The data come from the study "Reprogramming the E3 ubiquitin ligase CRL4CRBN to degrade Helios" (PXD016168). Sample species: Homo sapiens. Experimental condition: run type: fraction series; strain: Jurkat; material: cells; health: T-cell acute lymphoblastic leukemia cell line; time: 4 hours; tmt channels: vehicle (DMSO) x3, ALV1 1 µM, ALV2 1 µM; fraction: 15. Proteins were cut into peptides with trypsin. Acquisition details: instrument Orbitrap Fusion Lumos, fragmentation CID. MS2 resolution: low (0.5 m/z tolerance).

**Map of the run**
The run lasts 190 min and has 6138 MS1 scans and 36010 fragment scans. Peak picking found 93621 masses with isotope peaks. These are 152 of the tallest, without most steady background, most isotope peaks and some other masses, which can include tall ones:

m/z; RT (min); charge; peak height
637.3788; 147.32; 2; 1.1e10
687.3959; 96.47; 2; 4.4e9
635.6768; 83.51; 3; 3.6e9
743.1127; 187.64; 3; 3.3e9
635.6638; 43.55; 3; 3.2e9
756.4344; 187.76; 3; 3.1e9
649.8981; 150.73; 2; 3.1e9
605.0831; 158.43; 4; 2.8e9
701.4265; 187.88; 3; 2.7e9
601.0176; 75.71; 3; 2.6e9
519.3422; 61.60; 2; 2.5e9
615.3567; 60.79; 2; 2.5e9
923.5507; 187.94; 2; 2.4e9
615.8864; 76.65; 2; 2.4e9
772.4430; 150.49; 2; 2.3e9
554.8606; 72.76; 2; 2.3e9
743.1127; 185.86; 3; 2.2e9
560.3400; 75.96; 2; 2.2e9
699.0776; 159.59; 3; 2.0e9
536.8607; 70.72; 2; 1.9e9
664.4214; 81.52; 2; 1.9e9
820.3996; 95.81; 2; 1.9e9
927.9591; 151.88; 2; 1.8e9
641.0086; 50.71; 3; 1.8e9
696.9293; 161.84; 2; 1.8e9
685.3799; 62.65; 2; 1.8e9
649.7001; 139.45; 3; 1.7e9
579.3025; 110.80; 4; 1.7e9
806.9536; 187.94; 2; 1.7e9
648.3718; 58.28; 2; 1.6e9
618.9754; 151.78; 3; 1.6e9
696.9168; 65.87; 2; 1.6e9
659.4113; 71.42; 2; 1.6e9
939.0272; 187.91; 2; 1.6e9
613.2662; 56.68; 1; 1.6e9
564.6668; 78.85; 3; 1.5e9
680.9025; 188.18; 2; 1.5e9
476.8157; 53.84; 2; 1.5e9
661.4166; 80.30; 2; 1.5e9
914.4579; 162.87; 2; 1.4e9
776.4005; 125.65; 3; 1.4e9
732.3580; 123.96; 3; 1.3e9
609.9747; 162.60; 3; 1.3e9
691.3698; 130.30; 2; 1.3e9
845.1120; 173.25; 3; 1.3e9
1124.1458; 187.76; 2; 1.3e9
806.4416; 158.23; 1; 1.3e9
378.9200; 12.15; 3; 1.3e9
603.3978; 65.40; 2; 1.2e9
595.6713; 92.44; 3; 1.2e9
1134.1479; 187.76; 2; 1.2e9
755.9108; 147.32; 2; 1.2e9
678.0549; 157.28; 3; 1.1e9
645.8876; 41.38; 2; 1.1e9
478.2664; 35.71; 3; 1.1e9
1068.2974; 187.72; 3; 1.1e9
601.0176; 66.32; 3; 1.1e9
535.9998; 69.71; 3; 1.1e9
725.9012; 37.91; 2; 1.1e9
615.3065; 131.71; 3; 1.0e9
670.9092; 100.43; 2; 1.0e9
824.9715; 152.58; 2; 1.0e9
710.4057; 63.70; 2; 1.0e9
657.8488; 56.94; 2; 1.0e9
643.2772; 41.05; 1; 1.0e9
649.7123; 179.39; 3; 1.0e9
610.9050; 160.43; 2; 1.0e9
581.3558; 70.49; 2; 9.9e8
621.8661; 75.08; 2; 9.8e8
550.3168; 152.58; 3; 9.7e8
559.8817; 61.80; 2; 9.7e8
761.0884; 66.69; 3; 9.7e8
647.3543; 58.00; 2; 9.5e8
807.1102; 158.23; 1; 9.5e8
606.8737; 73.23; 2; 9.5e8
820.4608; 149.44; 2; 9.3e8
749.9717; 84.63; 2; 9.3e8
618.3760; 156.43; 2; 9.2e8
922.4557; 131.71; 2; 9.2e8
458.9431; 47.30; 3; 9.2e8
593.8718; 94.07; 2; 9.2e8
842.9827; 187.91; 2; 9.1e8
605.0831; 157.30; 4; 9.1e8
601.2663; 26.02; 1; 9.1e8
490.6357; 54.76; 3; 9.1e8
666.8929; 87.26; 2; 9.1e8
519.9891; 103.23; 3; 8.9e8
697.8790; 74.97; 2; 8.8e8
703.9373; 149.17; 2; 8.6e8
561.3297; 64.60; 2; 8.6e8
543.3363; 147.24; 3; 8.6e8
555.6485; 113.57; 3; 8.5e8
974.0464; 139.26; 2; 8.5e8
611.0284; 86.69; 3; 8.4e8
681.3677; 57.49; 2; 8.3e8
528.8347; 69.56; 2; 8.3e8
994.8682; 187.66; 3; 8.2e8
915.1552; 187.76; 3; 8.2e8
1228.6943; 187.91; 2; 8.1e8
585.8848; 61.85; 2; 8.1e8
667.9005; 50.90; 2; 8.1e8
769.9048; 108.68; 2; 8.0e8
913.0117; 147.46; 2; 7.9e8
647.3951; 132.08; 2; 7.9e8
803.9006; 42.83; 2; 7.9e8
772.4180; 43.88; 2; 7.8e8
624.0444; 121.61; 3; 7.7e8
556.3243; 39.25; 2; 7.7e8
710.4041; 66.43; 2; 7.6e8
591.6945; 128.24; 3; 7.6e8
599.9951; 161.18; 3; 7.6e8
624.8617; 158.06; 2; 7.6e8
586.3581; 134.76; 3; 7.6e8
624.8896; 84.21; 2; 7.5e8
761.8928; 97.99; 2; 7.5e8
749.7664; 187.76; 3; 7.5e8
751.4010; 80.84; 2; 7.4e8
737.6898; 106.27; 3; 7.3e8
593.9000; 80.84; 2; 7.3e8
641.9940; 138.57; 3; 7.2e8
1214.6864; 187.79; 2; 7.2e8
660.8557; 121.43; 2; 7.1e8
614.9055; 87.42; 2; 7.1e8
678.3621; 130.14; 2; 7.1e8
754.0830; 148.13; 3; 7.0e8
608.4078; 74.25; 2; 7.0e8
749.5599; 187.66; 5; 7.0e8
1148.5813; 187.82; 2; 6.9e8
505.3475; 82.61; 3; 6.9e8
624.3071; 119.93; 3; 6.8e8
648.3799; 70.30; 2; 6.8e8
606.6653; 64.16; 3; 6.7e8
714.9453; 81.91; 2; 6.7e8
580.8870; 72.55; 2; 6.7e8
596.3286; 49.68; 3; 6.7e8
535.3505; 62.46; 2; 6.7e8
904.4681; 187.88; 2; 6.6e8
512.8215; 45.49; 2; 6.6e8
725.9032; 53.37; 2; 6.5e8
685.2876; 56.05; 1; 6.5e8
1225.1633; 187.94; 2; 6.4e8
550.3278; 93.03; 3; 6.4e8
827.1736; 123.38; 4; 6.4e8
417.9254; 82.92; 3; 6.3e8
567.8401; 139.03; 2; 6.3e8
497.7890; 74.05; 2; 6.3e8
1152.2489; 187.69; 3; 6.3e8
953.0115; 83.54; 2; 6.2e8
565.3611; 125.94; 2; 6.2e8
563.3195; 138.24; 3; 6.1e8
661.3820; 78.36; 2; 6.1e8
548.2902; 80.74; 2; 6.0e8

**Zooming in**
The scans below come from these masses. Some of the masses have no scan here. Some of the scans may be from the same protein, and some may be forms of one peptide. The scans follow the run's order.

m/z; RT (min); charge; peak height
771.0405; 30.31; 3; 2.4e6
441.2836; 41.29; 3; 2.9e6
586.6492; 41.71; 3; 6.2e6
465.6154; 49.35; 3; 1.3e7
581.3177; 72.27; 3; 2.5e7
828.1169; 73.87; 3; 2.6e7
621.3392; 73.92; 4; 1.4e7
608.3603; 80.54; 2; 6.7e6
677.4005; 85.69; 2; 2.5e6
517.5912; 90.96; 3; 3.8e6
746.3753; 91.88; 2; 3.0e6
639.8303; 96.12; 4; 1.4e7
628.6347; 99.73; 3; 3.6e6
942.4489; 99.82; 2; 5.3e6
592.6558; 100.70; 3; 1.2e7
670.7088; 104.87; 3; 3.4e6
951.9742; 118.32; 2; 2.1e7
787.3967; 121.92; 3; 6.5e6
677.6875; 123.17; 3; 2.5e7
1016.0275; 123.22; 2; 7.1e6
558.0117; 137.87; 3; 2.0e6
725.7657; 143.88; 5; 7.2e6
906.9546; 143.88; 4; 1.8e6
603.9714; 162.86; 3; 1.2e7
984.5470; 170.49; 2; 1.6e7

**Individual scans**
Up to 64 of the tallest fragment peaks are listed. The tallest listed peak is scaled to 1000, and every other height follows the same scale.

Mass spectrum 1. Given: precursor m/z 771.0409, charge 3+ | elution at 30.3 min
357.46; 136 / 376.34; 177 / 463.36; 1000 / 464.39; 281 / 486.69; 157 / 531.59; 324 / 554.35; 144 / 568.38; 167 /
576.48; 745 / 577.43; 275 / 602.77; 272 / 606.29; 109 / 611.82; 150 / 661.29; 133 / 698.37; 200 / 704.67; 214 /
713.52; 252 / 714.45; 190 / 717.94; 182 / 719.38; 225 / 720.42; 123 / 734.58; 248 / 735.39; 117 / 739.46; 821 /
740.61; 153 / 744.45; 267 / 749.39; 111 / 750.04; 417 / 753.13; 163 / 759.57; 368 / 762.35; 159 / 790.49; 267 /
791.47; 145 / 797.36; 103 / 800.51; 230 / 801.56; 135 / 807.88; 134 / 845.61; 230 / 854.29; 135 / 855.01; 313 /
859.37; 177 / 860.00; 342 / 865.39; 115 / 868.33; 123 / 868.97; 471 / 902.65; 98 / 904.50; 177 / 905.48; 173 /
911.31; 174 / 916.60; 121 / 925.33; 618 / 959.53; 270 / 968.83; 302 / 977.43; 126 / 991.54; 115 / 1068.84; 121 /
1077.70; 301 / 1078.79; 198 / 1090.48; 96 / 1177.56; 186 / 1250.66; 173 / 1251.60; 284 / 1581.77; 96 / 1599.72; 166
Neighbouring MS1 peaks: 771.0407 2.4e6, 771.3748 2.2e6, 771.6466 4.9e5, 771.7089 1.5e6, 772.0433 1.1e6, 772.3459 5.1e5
Candidate: [TMT6plex]-ESC[Carbamidomethyl]IANSGSDC[Carbamidomethyl]TSHLSK[TMT6plex]
Estimated confidence: 99%
Next best: none
Source protein: Flap endonuclease GEN homolog 1 (GEN1, Q17RS7)
Peak assignments:
| m/z | ion |
|---|---|
| 463.36 | y2 |
| 576.48 | y3 |
| 925.33 | b15²⁺ |
| 531.59 | y7²⁺ or y13³⁺ |
| 968.83 | b16²⁺ |
| 464.39 | y2 M+1 |
| 577.43 | y3 M+1 |
| 959.53 | b16-H2O²⁺ |
| 790.49 | b5 |
| 713.52 | y4 |
| 800.51 | y5 |
| 719.38 | b4 |
| 704.67 | y11²⁺ |
| 376.34 | y1 |
| 859.37 | b14-H2O²⁺ |
| 904.50 | b6 |
| 1250.66 | b10 |
| 568.38 | b9²⁺ |
| 791.47 | b5 M+1 |
| 357.46 | y4²⁺ |
| 801.56 | y5 M+1 |
| 661.29 | y10²⁺ |
| 977.43 | y16²⁺ |
| 720.42 | b4 M+1 |
| 868.33 | b14²⁺ |
| 991.54 | b7 |
| 606.29 | b3 |
| 797.36 | y13²⁺ |

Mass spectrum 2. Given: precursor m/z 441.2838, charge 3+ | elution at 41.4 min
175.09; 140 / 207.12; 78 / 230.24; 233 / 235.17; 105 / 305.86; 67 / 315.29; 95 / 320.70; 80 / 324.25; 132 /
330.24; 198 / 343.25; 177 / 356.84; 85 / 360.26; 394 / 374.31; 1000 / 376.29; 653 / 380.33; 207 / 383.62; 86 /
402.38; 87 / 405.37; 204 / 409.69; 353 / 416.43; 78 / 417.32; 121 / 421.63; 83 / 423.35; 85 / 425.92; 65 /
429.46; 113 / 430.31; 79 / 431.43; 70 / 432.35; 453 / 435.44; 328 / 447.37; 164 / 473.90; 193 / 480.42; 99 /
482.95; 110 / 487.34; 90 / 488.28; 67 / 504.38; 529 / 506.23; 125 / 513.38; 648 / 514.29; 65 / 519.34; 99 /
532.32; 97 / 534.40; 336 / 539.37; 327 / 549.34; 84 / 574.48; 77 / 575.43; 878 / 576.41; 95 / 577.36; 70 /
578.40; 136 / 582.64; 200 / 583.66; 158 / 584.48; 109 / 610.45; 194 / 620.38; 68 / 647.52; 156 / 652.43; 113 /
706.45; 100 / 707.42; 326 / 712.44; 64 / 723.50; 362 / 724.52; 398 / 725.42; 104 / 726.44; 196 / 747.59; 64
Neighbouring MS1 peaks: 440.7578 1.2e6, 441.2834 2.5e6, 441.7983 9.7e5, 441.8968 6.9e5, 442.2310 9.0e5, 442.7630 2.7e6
Candidate: [TMT6plex]-GLLPHAQK[TMT6plex]
Estimated confidence: 99%
Next best: none
Source protein: Unconventional myosin-VIIb (MYO7B, Q6PIF6)
Peak assignments:
| m/z | ion |
|---|---|
| 374.31 | b5²⁺ |
| 575.43 | y3 |
| 376.29 | y1 |
| 513.38 | b3 |
| 504.38 | y2 |
| 409.69 | b6²⁺ |
| 435.44 | prec-H2O³⁺ |
| 405.37 | y5²⁺ |
| 610.45 | b4 |
| 473.90 | b7²⁺ |
| 576.41 | y3 M+1 |
| 487.34 | y2-NH3 |
| 356.84 | y4²⁺ |
| 305.86 | b4²⁺ |
| 514.29 | b3 M+1 |
| 747.59 | b5 |
| 712.44 | y4 |

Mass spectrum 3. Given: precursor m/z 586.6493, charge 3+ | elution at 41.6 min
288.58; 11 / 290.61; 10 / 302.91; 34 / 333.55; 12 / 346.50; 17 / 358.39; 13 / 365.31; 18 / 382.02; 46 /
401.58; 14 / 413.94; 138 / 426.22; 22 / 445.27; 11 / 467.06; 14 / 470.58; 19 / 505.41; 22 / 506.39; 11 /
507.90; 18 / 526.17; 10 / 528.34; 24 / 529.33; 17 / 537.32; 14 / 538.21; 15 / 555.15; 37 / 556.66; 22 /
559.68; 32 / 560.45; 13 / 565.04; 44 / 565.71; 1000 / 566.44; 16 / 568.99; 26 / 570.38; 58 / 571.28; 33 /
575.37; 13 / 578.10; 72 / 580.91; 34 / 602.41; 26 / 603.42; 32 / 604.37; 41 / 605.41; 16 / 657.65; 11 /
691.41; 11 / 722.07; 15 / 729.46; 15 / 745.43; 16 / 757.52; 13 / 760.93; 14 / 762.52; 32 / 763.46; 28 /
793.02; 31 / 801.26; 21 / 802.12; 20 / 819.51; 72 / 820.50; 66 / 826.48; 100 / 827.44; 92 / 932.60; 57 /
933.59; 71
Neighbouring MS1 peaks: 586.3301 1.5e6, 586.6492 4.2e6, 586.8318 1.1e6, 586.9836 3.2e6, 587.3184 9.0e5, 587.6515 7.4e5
Candidate: [TMT6plex]-QFVSQLPHM[Oxidation]QAAR
Estimated confidence: 99%
Next best: none
Source protein: Vacuolar protein sorting-associated protein 33A (VPS33A, Q96AX1)
Peak assignments:
| m/z | ion |
|---|---|
| 413.94 | y7²⁺ |
| 826.48 | y7 |
| 819.51 | b5 |
| 578.10 | y10²⁺ |
| 932.60 | b6 |
| 604.37 | b3 |
| 505.41 | b2 |
| 605.41 | b3 M+1 |

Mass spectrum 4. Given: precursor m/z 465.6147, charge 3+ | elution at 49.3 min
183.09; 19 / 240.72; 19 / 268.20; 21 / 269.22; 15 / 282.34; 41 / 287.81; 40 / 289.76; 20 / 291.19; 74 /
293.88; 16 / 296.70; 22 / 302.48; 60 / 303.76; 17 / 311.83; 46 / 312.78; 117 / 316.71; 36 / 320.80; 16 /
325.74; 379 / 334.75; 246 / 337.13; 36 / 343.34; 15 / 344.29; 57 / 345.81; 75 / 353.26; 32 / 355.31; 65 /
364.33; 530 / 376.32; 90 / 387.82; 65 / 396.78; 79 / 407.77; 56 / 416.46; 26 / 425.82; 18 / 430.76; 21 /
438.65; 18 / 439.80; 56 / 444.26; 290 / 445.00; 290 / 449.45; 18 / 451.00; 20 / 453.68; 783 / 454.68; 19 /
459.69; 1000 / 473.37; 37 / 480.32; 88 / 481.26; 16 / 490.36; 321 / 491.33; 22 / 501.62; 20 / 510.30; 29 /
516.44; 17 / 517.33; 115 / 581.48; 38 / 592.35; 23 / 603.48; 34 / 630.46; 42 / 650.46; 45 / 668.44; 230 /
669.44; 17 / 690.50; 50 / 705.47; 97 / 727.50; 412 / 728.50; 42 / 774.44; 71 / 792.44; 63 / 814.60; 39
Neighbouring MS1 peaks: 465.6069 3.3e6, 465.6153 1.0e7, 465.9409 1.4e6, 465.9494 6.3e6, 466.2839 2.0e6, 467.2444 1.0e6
Candidate: [TMT6plex]-LHTSPLTQIR
Estimated confidence: 99%
Next best: none
Source protein: Peptidylprolyl isomerase domain and WD repeat-containing protein 1 (PPWD1, Q96BP3)
Peak assignments:
| m/z | ion |
|---|---|
| 459.69 | prec-H2O³⁺ |
| 364.33 | y6²⁺ |
| 727.50 | y6 |
| 490.36 | b7²⁺ |
| 334.75 | b4²⁺ |
| 668.44 | b4 |
| 517.33 | y4 |
| 480.32 | b2 |
| 439.80 | b6²⁺ |
| 407.77 | y7²⁺ |
| 650.46 | b4-H2O |
| 728.50 | y6 M+1 |
| 630.46 | y5 |
| 814.60 | y7 |
| 581.48 | b3 |
| 669.44 | b4 M+1 |
| 481.26 | b2 M+1 |

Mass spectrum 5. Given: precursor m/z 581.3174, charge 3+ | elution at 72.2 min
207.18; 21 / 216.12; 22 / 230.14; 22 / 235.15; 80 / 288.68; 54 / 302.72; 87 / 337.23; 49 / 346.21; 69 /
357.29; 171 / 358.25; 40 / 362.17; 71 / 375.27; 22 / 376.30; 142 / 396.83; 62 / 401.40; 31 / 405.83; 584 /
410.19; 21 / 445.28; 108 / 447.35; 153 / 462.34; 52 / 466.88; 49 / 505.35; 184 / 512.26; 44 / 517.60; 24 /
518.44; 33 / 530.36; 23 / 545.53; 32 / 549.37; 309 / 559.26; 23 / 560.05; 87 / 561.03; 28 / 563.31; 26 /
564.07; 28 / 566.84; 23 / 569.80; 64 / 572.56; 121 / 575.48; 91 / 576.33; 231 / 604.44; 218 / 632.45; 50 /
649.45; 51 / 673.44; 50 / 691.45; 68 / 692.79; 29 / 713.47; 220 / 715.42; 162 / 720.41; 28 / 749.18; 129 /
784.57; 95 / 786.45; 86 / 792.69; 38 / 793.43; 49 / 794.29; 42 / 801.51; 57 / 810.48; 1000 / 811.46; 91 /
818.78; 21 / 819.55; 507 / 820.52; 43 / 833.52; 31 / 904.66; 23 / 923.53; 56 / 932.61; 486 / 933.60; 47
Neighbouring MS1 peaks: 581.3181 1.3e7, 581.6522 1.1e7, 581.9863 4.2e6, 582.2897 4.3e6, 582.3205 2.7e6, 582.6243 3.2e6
Compared with scan 3, the neutral mass is about 16.00 Da lighter. Shared peaks include that scan's b2, b3, b5 and b6. Moved by the same mass, divided by the ion's charge: that scan's y7 to 810.48, y7²⁺ to 405.83.
Candidate: [TMT6plex]-QFVSQLPHMQAAR
Estimated confidence: 99%
Next best: none
Source protein: Vacuolar protein sorting-associated protein 33A (VPS33A, Q96AX1)
Peak assignments:
| m/z | ion |
|---|---|
| 810.48 | y7 |
| 405.83 | y7²⁺ |
| 819.55 | b5 |
| 932.61 | b6 |
| 576.33 | y5 |
| 713.47 | y6 or b10²⁺ |
| 604.44 | b3 |
| 505.35 | b2 |
| 357.29 | y6²⁺ |
| 749.18 | b11²⁺ |
| 445.28 | y4 |
| 784.57 | b12²⁺ |
| 811.46 | y7 M+1 |
| 302.72 | b3²⁺ |
| 691.45 | b4 |
| 801.51 | b5-H2O |
| 923.53 | y8 |
| 649.45 | b9²⁺ |
| 673.44 | b4-H2O |
| 466.88 | b6²⁺ |
| 933.60 | b6 M+1 |
| 820.52 | b5 M+1 |

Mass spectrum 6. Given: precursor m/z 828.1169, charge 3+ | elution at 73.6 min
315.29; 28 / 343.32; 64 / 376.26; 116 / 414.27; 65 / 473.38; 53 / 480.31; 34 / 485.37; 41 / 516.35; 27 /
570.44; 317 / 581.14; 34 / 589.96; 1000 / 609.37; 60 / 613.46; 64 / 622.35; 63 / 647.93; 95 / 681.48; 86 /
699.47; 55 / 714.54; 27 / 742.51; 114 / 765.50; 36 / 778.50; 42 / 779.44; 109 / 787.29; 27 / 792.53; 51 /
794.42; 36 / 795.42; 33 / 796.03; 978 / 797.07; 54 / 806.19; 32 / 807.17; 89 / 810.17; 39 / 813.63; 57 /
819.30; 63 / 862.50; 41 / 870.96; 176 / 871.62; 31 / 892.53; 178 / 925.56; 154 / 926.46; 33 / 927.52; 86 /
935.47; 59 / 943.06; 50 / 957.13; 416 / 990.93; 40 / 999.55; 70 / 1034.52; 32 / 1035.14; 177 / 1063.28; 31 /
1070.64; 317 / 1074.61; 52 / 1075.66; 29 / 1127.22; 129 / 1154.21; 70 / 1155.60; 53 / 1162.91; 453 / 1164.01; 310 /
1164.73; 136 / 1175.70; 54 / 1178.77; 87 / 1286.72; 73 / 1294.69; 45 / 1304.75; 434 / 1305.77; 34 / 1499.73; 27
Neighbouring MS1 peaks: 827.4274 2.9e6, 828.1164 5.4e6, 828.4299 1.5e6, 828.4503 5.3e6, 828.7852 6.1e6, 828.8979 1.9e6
Candidate: [TMT6plex]-LAAQEGQFTEPRPEEPPK[TMT6plex]
Estimated confidence: 99%
Next best: none
Source protein: Unconventional myosin-VIIb (MYO7B, Q6PIF6)
Peak assignments:
| m/z | ion |
|---|---|
| 589.96 | y8²⁺ |
| 1304.75 | b10 |
| 957.13 | b15²⁺ |
| 1070.64 | y17²⁺ |
| 570.44 | y3 |
| 892.53 | b14²⁺ |
| 1035.14 | y16²⁺ |
| 870.96 | y13²⁺ |
| 925.56 | y6 |
| 376.26 | y1 |
| 742.51 | b5 |
| 779.44 | b12²⁺ |
| 1178.77 | y8 |
| 681.48 | y4-H2O |
| 927.52 | b7 |
| 1286.72 | b10-H2O |
| 999.55 | y15²⁺ |
| 414.27 | b2 |
| 343.32 | b1 |
| 613.46 | b4 |
| 935.47 | y14²⁺ |
| 699.47 | y4 |
| 1175.70 | b9 |
| 473.38 | y2 |
| 1074.61 | b8 |
| 778.50 | y11²⁺ |
| 485.37 | b3 |
| 1305.77 | b10 M+1 |
| 926.46 | y6 M+1 |
| 1075.66 | b8 M+1 |
| 315.29 | a1 |

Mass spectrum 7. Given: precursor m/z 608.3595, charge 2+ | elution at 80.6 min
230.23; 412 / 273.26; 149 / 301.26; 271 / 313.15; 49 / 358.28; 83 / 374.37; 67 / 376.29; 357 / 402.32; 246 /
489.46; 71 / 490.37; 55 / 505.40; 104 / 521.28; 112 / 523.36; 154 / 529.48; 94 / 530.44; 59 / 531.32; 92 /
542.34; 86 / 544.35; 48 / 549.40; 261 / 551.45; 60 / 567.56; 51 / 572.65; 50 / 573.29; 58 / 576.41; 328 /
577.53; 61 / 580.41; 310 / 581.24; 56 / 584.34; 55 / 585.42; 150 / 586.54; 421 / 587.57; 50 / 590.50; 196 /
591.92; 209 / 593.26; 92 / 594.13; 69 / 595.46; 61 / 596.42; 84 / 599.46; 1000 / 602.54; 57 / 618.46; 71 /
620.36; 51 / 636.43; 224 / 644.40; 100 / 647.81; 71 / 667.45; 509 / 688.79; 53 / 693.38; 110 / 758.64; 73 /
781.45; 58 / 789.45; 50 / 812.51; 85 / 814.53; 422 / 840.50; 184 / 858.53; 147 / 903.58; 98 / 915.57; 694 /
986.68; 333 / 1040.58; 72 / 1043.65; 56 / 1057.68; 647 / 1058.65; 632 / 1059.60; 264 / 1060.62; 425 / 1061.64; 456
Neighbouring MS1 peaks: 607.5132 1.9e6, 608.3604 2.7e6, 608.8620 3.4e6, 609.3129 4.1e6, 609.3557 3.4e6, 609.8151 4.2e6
Candidate: [TMT6plex]-ATFSGFK[TMT6plex]
Estimated confidence: 99%
Next best: none
Source protein: Protein C-ets-2 (ETS2, P15036)
Peak assignments:
| m/z | ion |
|---|---|
| 599.46 | prec-H2O²⁺ |
| 915.57 | y6 |
| 667.45 | y4 |
| 814.53 | y5 |
| 376.29 | y1 |
| 580.41 | y3 |
| 301.26 | b1 |
| 549.40 | b3 |
| 402.32 | b2 |
| 636.43 | b4 |
| 840.50 | b6 |
| 523.36 | y2 |
| 273.26 | a1 |
| 521.28 | a3 |
| 693.38 | b5 |
| 505.40 | y2-H2O |
| 531.32 | b3-H2O |
| 812.51 | a6 |
| 358.28 | y1-H2O |
| 618.46 | b4-H2O |
| 374.37 | a2 |
| 581.24 | y3 M+1 |

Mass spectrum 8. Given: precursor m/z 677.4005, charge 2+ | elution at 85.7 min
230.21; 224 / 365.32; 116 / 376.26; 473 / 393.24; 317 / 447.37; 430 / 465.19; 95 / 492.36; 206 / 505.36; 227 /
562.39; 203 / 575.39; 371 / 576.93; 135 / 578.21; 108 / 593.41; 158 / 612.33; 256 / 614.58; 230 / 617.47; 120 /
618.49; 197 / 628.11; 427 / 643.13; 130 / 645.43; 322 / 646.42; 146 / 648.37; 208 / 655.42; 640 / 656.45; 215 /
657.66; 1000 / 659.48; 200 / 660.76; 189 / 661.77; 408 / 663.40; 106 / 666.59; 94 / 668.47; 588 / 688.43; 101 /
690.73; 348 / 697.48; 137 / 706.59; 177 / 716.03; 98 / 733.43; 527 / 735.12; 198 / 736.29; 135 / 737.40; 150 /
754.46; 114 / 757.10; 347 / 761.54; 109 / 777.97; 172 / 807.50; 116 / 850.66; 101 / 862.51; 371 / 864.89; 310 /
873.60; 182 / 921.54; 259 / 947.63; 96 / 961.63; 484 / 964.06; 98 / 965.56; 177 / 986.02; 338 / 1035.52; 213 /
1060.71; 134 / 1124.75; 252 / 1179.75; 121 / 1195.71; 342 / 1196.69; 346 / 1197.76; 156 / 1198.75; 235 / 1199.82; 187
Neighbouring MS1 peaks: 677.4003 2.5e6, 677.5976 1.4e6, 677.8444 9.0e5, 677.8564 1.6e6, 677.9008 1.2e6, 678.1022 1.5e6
Candidate: [TMT6plex]-YVTLTGTITR
Estimated confidence: 99%
Next best: none
Source protein: Transmembrane protein 169 (TMEM169, Q96HH4)
Peak assignments:
| m/z | ion |
|---|---|
| 668.47 | prec-H2O²⁺ |
| 961.63 | y9 |
| 862.51 | y8 |
| 575.39 | b3-H2O |
| 393.24 | b1 |
| 648.37 | y6 |
| 492.36 | b2 |
| 706.59 | b4 |
| 965.56 | b7 |
| 593.41 | b3 |
| 1060.71 | b8-H2O |
| 1179.75 | b9 |
| 365.32 | a1 |
| 807.50 | b5 |
| 761.54 | y7 |
| 688.43 | b4-H2O |
| 947.63 | b7-H2O |

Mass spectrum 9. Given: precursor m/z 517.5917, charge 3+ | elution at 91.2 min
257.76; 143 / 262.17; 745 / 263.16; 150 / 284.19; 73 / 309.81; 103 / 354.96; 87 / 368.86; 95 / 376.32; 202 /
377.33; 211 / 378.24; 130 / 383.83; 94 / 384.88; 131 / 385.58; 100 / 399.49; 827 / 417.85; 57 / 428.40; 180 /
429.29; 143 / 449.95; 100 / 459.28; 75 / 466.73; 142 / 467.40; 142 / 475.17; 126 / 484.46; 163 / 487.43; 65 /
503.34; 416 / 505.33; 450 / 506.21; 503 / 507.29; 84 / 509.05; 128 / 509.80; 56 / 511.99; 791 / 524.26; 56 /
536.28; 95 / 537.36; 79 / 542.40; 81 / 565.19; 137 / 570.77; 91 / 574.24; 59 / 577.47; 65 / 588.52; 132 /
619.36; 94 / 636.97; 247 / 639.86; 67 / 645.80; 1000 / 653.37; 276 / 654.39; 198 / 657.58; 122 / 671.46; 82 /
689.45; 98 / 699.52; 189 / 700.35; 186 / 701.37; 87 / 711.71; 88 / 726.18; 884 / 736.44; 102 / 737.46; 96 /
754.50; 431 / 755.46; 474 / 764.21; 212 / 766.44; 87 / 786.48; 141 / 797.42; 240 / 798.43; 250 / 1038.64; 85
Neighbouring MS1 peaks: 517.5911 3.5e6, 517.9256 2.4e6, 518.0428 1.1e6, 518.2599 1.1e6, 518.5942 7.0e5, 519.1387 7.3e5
Candidate: [TMT6plex]-EFFTPWHDSR
Estimated confidence: 99%
Next best: none
Source protein: Unconventional myosin-VIIb (MYO7B, Q6PIF6)
Peak assignments:
| m/z | ion |
|---|---|
| 645.80 | b8²⁺ |
| 399.49 | y6²⁺ |
| 511.99 | prec-H2O³⁺ |
| 262.17 | y2 |
| 506.21 | b2 |
| 754.50 | b4 |
| 653.37 | b3 |
| 797.42 | y6 |
| 377.33 | y3 |
| 257.76 | y4²⁺ |
| 736.44 | b4-H2O |
| 449.95 | y7²⁺ |
| 507.29 | b2 M+1 |

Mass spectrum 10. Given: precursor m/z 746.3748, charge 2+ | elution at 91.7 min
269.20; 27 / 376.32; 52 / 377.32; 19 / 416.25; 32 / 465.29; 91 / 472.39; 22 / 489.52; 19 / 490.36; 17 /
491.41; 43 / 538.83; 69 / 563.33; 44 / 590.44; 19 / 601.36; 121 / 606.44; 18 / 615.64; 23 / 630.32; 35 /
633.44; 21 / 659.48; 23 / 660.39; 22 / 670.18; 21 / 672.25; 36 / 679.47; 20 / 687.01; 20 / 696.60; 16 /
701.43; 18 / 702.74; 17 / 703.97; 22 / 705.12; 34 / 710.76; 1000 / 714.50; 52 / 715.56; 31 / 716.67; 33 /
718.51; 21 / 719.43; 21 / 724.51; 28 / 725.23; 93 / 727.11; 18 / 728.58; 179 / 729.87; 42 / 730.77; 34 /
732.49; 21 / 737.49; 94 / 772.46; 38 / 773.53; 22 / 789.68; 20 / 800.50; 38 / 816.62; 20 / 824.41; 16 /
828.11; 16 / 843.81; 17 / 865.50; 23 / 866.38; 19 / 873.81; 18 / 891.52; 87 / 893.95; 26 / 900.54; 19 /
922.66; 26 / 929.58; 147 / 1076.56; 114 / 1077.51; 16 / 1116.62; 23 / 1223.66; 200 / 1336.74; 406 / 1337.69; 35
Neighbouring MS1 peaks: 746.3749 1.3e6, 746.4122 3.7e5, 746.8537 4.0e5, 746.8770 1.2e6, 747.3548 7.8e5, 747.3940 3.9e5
Candidate: [TMT6plex]-QQDAQEFFLH
Estimated confidence: 99%
Next best: none
Source protein: Ubiquitin carboxyl-terminal hydrolase 5 (USP5, P45974) (or a close relative)
Peak assignments:
| m/z | ion |
|---|---|
| 1336.74 | b9 |
| 1223.66 | b8 |
| 929.58 | b6 |
| 601.36 | b3 |
| 1076.56 | b7 |
| 737.49 | prec-H2O²⁺ |
| 891.52 | y7 |
| 563.33 | y4 |
| 800.50 | b5 |
| 772.46 | a5 |
| 1337.69 | b9 M+1 |
| 416.25 | y3 |
| 269.20 | y2 |
| 1116.62 | y9-H2O |
| 1077.51 | b7 M+1 |

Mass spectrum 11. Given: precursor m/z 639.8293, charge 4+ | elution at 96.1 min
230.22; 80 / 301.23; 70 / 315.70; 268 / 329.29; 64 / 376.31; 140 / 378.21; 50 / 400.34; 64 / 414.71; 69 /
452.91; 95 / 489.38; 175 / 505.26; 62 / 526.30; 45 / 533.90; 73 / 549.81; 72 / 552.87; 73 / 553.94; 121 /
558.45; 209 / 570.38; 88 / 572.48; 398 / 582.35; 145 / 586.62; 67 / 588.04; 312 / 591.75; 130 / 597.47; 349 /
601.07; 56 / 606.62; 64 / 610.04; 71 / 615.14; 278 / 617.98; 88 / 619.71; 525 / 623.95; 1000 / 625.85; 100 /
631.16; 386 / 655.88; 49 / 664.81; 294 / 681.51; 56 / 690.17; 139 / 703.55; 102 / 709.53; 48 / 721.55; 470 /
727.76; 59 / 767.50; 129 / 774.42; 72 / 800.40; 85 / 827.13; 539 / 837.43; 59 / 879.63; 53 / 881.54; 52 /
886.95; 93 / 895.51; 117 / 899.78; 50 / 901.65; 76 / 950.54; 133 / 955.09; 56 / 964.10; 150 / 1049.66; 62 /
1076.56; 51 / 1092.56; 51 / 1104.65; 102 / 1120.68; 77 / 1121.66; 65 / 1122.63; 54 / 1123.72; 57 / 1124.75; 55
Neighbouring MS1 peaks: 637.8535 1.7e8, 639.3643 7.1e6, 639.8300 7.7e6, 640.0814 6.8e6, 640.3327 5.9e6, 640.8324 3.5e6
Candidate: [TMT6plex]-REDESYGYVLPNHMM[Oxidation]LK[TMT6plex]
Estimated confidence: 65%
Next best: [TMT6plex]-REDESYGYVLPNHM[Oxidation]MLK[TMT6plex] (prob. 35%)
Same sequence; the site is what is uncertain.
Source protein: Exosome complex component 10 (EXOSC10, Q01780)
Peak assignments for the leading candidate:
| m/z | ion |
|---|---|
| 827.13 | b12²⁺ |
| 721.55 | b10²⁺ |
| 597.47 | b13³⁺ |
| 664.81 | b9²⁺ or y9²⁺ |
| 615.14 | y8²⁺ or b8²⁺ |
| 315.70 | b3²⁺ |
| 558.45 | y7²⁺ |
| 489.38 | y2 |
| 964.10 | y14²⁺ |
| 376.31 | y1 |
| 690.17 | b15³⁺ |
| 767.50 | y4 |
| 895.51 | b13²⁺ |
| 452.91 | y5²⁺ |
| 533.90 | b7²⁺ |
| 774.42 | y11²⁺ |
| 505.26 | b6²⁺ |
| 899.78 | y13²⁺ |

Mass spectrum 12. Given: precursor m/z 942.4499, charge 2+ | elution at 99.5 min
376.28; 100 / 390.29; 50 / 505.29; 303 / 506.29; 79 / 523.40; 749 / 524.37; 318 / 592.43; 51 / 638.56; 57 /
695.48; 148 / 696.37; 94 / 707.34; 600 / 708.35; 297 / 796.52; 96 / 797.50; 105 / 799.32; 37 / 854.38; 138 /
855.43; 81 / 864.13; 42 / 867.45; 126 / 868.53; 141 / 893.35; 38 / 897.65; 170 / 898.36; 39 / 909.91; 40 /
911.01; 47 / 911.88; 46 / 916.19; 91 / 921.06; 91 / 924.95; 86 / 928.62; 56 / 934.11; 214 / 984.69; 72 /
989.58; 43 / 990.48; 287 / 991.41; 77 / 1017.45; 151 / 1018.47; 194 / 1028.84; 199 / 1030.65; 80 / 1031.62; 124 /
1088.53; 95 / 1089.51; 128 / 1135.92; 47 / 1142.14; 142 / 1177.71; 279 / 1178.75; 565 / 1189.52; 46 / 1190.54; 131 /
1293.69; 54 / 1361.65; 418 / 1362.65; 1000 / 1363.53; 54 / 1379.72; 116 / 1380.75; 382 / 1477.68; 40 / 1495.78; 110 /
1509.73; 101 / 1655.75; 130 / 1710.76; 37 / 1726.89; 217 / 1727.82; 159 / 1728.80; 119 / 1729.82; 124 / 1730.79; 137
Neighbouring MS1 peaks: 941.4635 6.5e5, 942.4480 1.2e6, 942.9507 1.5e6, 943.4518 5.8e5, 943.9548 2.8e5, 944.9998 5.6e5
Candidate: [TMT6plex]-C[Carbamidomethyl]DSDFYATGDFK[TMT6plex]
Estimated confidence: 99%
Next best: none
Source protein: Rieske domain-containing protein (RFESD, Q8TAC1)
Peak assignments:
| m/z | ion |
|---|---|
| 1362.65 | y10-NH3 |
| 523.40 | y2 |
| 707.34 | b4 |
| 1361.65 | b10 |
| 524.37 | y2 M+1 |
| 505.29 | b2 |
| 708.35 | b4 M+1 |
| 1177.71 | y8 |
| 1017.45 | b6 |
| 695.48 | y4 |
| 854.38 | b5 |
| 867.45 | y6 |
| 1379.72 | y10 |
| 376.28 | y1 |
| 796.52 | y5 |
| 1088.53 | b7 |
| 855.43 | b5 M+1 |
| 1030.65 | y7 |
| 638.56 | y3 |
| 1363.53 | y10-NH3 M+1 |
| 592.43 | b3 |
| 390.29 | b1 |
| 1189.52 | b8 |
| 989.58 | a6 |
| 1477.68 | y11-NH3 |

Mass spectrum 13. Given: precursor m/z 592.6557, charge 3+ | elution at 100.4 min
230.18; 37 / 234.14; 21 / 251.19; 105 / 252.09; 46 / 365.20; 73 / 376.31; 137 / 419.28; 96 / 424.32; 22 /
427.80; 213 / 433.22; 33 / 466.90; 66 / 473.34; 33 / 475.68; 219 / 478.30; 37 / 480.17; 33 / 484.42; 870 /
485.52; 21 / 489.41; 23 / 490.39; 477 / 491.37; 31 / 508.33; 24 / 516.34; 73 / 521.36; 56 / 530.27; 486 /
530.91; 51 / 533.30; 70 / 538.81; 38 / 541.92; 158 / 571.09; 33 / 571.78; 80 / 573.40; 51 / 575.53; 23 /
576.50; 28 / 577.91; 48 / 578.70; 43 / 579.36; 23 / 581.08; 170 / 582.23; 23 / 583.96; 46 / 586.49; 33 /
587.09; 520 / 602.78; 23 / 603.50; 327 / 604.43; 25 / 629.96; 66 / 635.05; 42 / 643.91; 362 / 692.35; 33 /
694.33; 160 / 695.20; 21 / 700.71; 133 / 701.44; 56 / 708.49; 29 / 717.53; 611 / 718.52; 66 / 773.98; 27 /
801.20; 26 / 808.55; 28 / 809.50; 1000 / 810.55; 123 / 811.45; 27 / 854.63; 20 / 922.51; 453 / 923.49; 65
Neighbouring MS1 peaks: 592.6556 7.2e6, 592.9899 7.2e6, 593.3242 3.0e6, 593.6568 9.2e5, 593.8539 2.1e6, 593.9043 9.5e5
Candidate: [TMT6plex]-MFADDLHNLNK[TMT6plex]
Estimated confidence: 99%
Next best: none
Source protein: Large ribosomal subunit protein mL51 (MRPL51, Q4U2R6)
Peak assignments:
| m/z | ion |
|---|---|
| 809.50 | b5 |
| 484.42 | y6²⁺ |
| 717.53 | y4 |
| 530.27 | b7²⁺ |
| 490.39 | y2 |
| 922.51 | b6 |
| 643.91 | b9²⁺ |
| 603.50 | y3 |
| 427.80 | y5²⁺ |
| 694.33 | b4 |
| 541.92 | y7²⁺ |
| 376.31 | y1 |
| 700.71 | b10²⁺ |
| 810.55 | b5 M+1 |
| 718.52 | y4 M+1 |
| 923.49 | b6 M+1 |
| 491.37 | y2 M+1 |
| 708.49 | y10²⁺ |
| 604.43 | y3 M+1 |
| 508.33 | b2 |
| 579.36 | b3 |
| 695.20 | b4 M+1 |
| 854.63 | y5 |

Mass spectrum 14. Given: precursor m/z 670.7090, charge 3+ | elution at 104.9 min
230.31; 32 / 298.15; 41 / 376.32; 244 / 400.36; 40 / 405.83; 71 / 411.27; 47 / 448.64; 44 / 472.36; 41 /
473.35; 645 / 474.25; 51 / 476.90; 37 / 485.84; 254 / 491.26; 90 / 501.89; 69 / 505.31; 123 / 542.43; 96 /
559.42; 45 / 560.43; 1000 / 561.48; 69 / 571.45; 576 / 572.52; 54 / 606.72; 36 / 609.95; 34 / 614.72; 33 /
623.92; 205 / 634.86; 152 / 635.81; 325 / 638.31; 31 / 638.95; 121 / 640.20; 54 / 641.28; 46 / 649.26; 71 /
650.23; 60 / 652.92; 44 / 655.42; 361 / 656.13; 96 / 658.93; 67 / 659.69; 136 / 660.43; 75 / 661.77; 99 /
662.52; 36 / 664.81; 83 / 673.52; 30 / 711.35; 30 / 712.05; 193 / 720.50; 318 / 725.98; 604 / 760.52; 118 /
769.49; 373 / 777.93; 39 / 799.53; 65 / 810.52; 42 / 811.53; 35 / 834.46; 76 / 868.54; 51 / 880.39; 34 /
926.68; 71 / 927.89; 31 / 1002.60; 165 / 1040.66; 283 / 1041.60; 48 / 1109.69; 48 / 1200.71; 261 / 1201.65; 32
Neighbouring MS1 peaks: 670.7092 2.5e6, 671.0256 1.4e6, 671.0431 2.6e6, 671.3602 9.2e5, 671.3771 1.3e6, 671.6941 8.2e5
Candidate: [TMT6plex]-LLDVPTGDC[Carbamidomethyl]HISPK[TMT6plex]
Estimated confidence: 99%
Next best: none
Source protein: Mitochondrial nucleoid-associated protein 1 (MTNAP1, Q9BSJ5)
Peak assignments:
| m/z | ion |
|---|---|
| 560.43 | y3 |
| 473.35 | y2 |
| 725.98 | b11²⁺ |
| 571.45 | b3 |
| 769.49 | b12²⁺ |
| 720.50 | y11²⁺ |
| 1040.66 | b8 |
| 1200.71 | b9 |
| 485.84 | y6²⁺ |
| 376.32 | y1 |
| 760.52 | b12-H2O²⁺ |
| 542.43 | y3-H2O |
| 664.81 | prec-H2O³⁺ |
| 834.46 | y13²⁺ |
| 660.43 | b10-H2O²⁺ |
| 405.83 | y5²⁺ |
| 561.48 | y3 M+1 |
| 572.52 | b3 M+1 |
| 474.25 | y2 M+1 |
| 868.54 | b6 |
| 1041.60 | b8 M+1 |
| 810.52 | y5 |
| 777.93 | y12²⁺ |
| 1201.65 | b9 M+1 |
| 673.52 | y4 |

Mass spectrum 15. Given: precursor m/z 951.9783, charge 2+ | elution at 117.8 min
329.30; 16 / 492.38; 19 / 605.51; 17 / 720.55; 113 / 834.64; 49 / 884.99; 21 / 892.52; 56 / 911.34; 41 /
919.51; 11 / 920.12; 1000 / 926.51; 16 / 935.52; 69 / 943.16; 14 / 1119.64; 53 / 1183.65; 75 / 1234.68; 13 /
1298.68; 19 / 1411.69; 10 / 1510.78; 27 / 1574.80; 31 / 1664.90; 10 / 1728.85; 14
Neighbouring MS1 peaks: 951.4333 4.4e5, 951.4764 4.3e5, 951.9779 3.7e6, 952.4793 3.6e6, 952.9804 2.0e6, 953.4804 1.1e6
Candidate: [TMT6plex]-VYLDNLPSASM[Oxidation]YER
Estimated confidence: 90%
Next best: none
Source protein: Peptidylprolyl isomerase domain and WD repeat-containing protein 1 (PPWD1, Q96BP3)
Peak assignments:
| m/z | ion |
|---|---|
| 720.55 | b4 |
| 1183.65 | y10 |
| 834.64 | b5 |
| 1574.80 | y13 |
| 1298.68 | y11 |
| 492.38 | b2 |
| 605.51 | b3 |
| 329.30 | b1 |
| 1728.85 | b13 |
| 1411.69 | y12 |

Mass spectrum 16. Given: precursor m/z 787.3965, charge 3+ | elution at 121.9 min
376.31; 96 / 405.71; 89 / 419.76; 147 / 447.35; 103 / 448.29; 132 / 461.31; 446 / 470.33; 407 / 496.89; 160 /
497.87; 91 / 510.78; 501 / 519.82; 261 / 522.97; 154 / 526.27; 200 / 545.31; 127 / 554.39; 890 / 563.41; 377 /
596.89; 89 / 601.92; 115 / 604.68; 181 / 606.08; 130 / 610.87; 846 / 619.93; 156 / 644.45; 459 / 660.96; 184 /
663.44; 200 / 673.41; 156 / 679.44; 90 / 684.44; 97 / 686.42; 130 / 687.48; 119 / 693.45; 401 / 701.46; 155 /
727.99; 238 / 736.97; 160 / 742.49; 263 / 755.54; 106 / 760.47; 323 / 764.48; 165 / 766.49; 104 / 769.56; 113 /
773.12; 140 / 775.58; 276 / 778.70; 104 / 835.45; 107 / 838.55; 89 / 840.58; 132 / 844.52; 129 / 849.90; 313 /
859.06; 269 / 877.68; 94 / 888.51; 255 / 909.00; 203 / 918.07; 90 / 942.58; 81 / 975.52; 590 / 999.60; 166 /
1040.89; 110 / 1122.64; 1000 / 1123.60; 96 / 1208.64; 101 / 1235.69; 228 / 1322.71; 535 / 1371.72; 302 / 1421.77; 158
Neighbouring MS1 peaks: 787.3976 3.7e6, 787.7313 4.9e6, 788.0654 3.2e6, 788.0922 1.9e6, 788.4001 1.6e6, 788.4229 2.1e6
Candidate: [TMT6plex]-EAVDGHTVSIFSQSFYTSR
Estimated confidence: 99%
Next best: none
Source protein: TNF receptor-associated factor 5 (TRAF5, O00463)
Peak assignments:
| m/z | ion |
|---|---|
| 1122.64 | y9 |
| 554.39 | y14³⁺ or b9-H2O²⁺ |
| 610.87 | b10-H2O²⁺ |
| 975.52 | y8 |
| 1322.71 | y11 |
| 644.45 | b4 |
| 470.33 | b7²⁺ |
| 693.45 | b11²⁺ |
| 563.41 | b9²⁺ |
| 760.47 | y6 |
| 859.06 | y15²⁺ |
| 519.82 | b8²⁺ |
| 888.51 | y7 |
| 727.99 | b12-H2O²⁺ |
| 1235.69 | y10 |
| 909.00 | b15-H2O²⁺ |
| 526.27 | y4 |
| 999.60 | b16²⁺ |
| 736.97 | b12²⁺ |
| 1421.77 | y12 |
| 619.93 | b10²⁺ |
| 673.41 | y5 |
| 701.46 | b5 |
| 419.76 | b6²⁺ |
| 844.52 | b14²⁺ |
| 684.44 | b11-H2O²⁺ or b5-NH3 |
| 1123.60 | y9 M+1 |
| 918.07 | b15²⁺ |
| 838.55 | b6 |

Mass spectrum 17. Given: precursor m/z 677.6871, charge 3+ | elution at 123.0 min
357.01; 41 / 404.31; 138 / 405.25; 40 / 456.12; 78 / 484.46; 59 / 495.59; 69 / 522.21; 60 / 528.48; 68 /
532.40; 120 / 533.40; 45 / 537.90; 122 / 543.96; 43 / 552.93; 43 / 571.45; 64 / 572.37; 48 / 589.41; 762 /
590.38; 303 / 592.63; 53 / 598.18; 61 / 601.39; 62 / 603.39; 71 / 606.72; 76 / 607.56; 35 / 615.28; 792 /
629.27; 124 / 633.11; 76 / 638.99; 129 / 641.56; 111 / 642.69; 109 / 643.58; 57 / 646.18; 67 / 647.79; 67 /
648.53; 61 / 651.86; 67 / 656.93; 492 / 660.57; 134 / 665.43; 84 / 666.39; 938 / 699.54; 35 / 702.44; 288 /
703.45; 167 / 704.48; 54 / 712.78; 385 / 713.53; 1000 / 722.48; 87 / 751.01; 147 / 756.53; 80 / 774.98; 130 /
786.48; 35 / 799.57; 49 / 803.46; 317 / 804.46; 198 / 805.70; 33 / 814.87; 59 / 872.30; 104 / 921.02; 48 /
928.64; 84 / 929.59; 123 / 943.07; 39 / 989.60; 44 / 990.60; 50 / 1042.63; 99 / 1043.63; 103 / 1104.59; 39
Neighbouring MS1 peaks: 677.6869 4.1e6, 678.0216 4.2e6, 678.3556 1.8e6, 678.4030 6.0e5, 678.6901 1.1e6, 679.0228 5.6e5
Candidate: [TMT6plex]-QGLLASENWTLGQNDR
Estimated confidence: 99%
Next best: none
Source protein: Unconventional myosin-VIIb (MYO7B, Q6PIF6)
Peak assignments:
| m/z | ion |
|---|---|
| 615.28 | b9²⁺ |
| 589.41 | y5 |
| 803.46 | y7 |
| 590.38 | y5 M+1 |
| 702.44 | y6 |
| 804.46 | y7 M+1 |
| 703.45 | y6 M+1 |
| 404.31 | y3 |
| 660.57 | y11²⁺ |
| 532.40 | y4 |
| 641.56 | b4 |
| 1042.63 | b8 |
| 665.43 | b10²⁺ |
| 928.64 | b7 |
| 495.59 | y8²⁺ |
| 528.48 | b3 |
| 571.45 | y5-H2O |
| 799.57 | b6 |
| 533.40 | y4 M+1 |
| 989.60 | y8 |
| 405.25 | y3 M+1 |
| 786.48 | y7-NH3 |

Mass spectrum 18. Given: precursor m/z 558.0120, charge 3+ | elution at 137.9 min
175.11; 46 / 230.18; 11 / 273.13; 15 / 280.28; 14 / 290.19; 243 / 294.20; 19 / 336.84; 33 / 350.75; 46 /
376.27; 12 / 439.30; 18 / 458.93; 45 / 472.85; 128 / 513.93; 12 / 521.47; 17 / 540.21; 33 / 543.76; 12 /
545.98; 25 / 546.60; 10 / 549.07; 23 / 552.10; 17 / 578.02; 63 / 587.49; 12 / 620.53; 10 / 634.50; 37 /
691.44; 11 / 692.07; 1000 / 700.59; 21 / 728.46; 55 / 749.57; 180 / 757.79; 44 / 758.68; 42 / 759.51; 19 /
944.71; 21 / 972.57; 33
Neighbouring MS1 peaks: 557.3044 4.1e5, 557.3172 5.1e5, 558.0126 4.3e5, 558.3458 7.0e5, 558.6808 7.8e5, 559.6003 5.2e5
Candidate: [TMT6plex]-K[TMT6plex]LPFPIIDDR
Estimated confidence: 99%
Next best: none
Source protein: Peroxiredoxin-6 (PRDX6, P30041)
Peak assignments:
| m/z | ion |
|---|---|
| 692.07 | b8²⁺ |
| 290.19 | y2 |
| 749.57 | b9²⁺ |
| 472.85 | b4²⁺ |
| 578.02 | b6²⁺ |
| 728.46 | y6 |
| 350.75 | b2²⁺ |
| 175.11 | y1 |
| 634.50 | b7²⁺ |
| 972.57 | y8 |
| 944.71 | b4 |
| 700.59 | b2 |
| 587.49 | b1 |

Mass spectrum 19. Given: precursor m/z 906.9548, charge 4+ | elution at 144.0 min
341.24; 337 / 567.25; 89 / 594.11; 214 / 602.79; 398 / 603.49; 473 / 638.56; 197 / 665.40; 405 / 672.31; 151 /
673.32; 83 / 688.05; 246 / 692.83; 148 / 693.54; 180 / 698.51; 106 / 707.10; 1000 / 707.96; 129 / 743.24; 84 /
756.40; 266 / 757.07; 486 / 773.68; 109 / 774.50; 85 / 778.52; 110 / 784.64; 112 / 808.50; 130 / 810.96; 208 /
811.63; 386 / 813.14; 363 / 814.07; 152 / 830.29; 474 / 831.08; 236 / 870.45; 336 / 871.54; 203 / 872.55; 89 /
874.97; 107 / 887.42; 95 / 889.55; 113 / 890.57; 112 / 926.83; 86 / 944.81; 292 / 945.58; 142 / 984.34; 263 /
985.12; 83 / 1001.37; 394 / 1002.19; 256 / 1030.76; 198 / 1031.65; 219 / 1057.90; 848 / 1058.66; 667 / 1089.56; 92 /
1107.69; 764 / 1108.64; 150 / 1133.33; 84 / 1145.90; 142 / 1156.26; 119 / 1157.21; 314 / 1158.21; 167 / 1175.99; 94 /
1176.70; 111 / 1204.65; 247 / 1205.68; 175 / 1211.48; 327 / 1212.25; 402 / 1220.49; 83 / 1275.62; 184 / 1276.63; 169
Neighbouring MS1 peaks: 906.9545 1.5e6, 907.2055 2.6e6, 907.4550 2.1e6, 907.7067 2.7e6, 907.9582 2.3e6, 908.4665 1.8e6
Candidate: [TMT6plex]-GEREEMQDAHVILNDITEEC[Carbamidomethyl]RPPSSLITR
Estimated confidence: 99%
Next best: none
Source protein: Integrin-linked kinase-associated serine/threonine phosphatase 2C (ILKAP, Q9H0C8)
Peak assignments:
| m/z | ion |
|---|---|
| 707.10 | b10²⁺ |
| 1057.90 | y18²⁺ |
| 830.29 | b5 or y14²⁺ |
| 602.79 | b8²⁺ |
| 1001.37 | y17²⁺ |
| 813.14 | b12²⁺ |
| 870.45 | y8 |
| 1211.48 | y21²⁺ |
| 944.81 | y16²⁺ |
| 756.40 | b11²⁺ or y7-NH3 |
| 1204.65 | b8 |
| 1031.65 | b16-H2O²⁺ |
| 871.54 | y8 M+1 |
| 638.56 | b9²⁺ |
| 1275.62 | b9 |
| 1205.68 | b8 M+1 |
| 1276.63 | b9 M+1 |
| 887.42 | y15²⁺ |
| 1175.99 | y20²⁺ |
| 1089.56 | b7 |
| 1220.49 | b19²⁺ |

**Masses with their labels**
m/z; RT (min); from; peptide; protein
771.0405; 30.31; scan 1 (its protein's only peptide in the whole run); [TMT6plex]-ESC[Carbamidomethyl]IANSGSDC[Carbamidomethyl]TSHLSK[TMT6plex]; GEN1 (rests on one peptide)
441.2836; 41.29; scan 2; [TMT6plex]-GLLPHAQK[TMT6plex]; MYO7B
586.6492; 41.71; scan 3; [TMT6plex]-QFVSQLPHM[Oxidation]QAAR; VPS33A
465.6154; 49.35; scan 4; [TMT6plex]-LHTSPLTQIR; PPWD1
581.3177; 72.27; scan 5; [TMT6plex]-QFVSQLPHMQAAR; VPS33A
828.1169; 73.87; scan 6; [TMT6plex]-LAAQEGQFTEPRPEEPPK[TMT6plex]; MYO7B
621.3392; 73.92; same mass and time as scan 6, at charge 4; [TMT6plex]-LAAQEGQFTEPRPEEPPK[TMT6plex]; MYO7B
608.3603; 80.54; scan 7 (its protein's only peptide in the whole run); [TMT6plex]-ATFSGFK[TMT6plex]; ETS2 (rests on one peptide)
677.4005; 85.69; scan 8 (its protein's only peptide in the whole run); [TMT6plex]-YVTLTGTITR; TMEM169 (rests on one peptide)
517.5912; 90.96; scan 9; [TMT6plex]-EFFTPWHDSR; MYO7B
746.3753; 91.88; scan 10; [TMT6plex]-QQDAQEFFLH; USP5 (or a close relative)
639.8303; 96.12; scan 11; [TMT6plex]-REDESYGYVLPNHMM[Oxidation]LK[TMT6plex] (site uncertain); EXOSC10
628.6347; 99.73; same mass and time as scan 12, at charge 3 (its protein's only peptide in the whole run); [TMT6plex]-C[Carbamidomethyl]DSDFYATGDFK[TMT6plex]; RFESD (rests on one peptide)
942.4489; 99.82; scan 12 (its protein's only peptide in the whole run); [TMT6plex]-C[Carbamidomethyl]DSDFYATGDFK[TMT6plex]; RFESD (rests on one peptide)
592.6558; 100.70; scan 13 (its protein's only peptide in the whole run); [TMT6plex]-MFADDLHNLNK[TMT6plex]; MRPL51 (rests on one peptide)
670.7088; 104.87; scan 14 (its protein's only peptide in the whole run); [TMT6plex]-LLDVPTGDC[Carbamidomethyl]HISPK[TMT6plex]; MTNAP1 (rests on one peptide)
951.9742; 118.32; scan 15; [TMT6plex]-VYLDNLPSASM[Oxidation]YER; PPWD1
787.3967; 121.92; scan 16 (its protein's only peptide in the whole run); [TMT6plex]-EAVDGHTVSIFSQSFYTSR; TRAF5 (rests on one peptide)
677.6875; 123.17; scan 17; [TMT6plex]-QGLLASENWTLGQNDR; MYO7B
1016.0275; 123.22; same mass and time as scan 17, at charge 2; [TMT6plex]-QGLLASENWTLGQNDR; MYO7B
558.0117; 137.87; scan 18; [TMT6plex]-K[TMT6plex]LPFPIIDDR; PRDX6
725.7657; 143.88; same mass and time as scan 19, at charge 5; [TMT6plex]-GEREEMQDAHVILNDITEEC[Carbamidomethyl]RPPSSLITR; ILKAP
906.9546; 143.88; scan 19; [TMT6plex]-GEREEMQDAHVILNDITEEC[Carbamidomethyl]RPPSSLITR; ILKAP
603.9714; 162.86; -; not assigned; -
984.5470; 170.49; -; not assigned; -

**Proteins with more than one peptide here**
- Scans 2, 6, 9 and 17: 4 peptides of Unconventional myosin-VIIb (MYO7B, Q6PIF6). These scans cover residues 1288-1297, 1535-1550, 1588-1605 and 1746-1753 of its 2116 residues.
- Scans 4 and 15: 2 peptides of Peptidylprolyl isomerase domain and WD repeat-containing protein 1 (PPWD1, Q96BP3). These scans cover residues 72-85 and 221-230 of its 646 residues.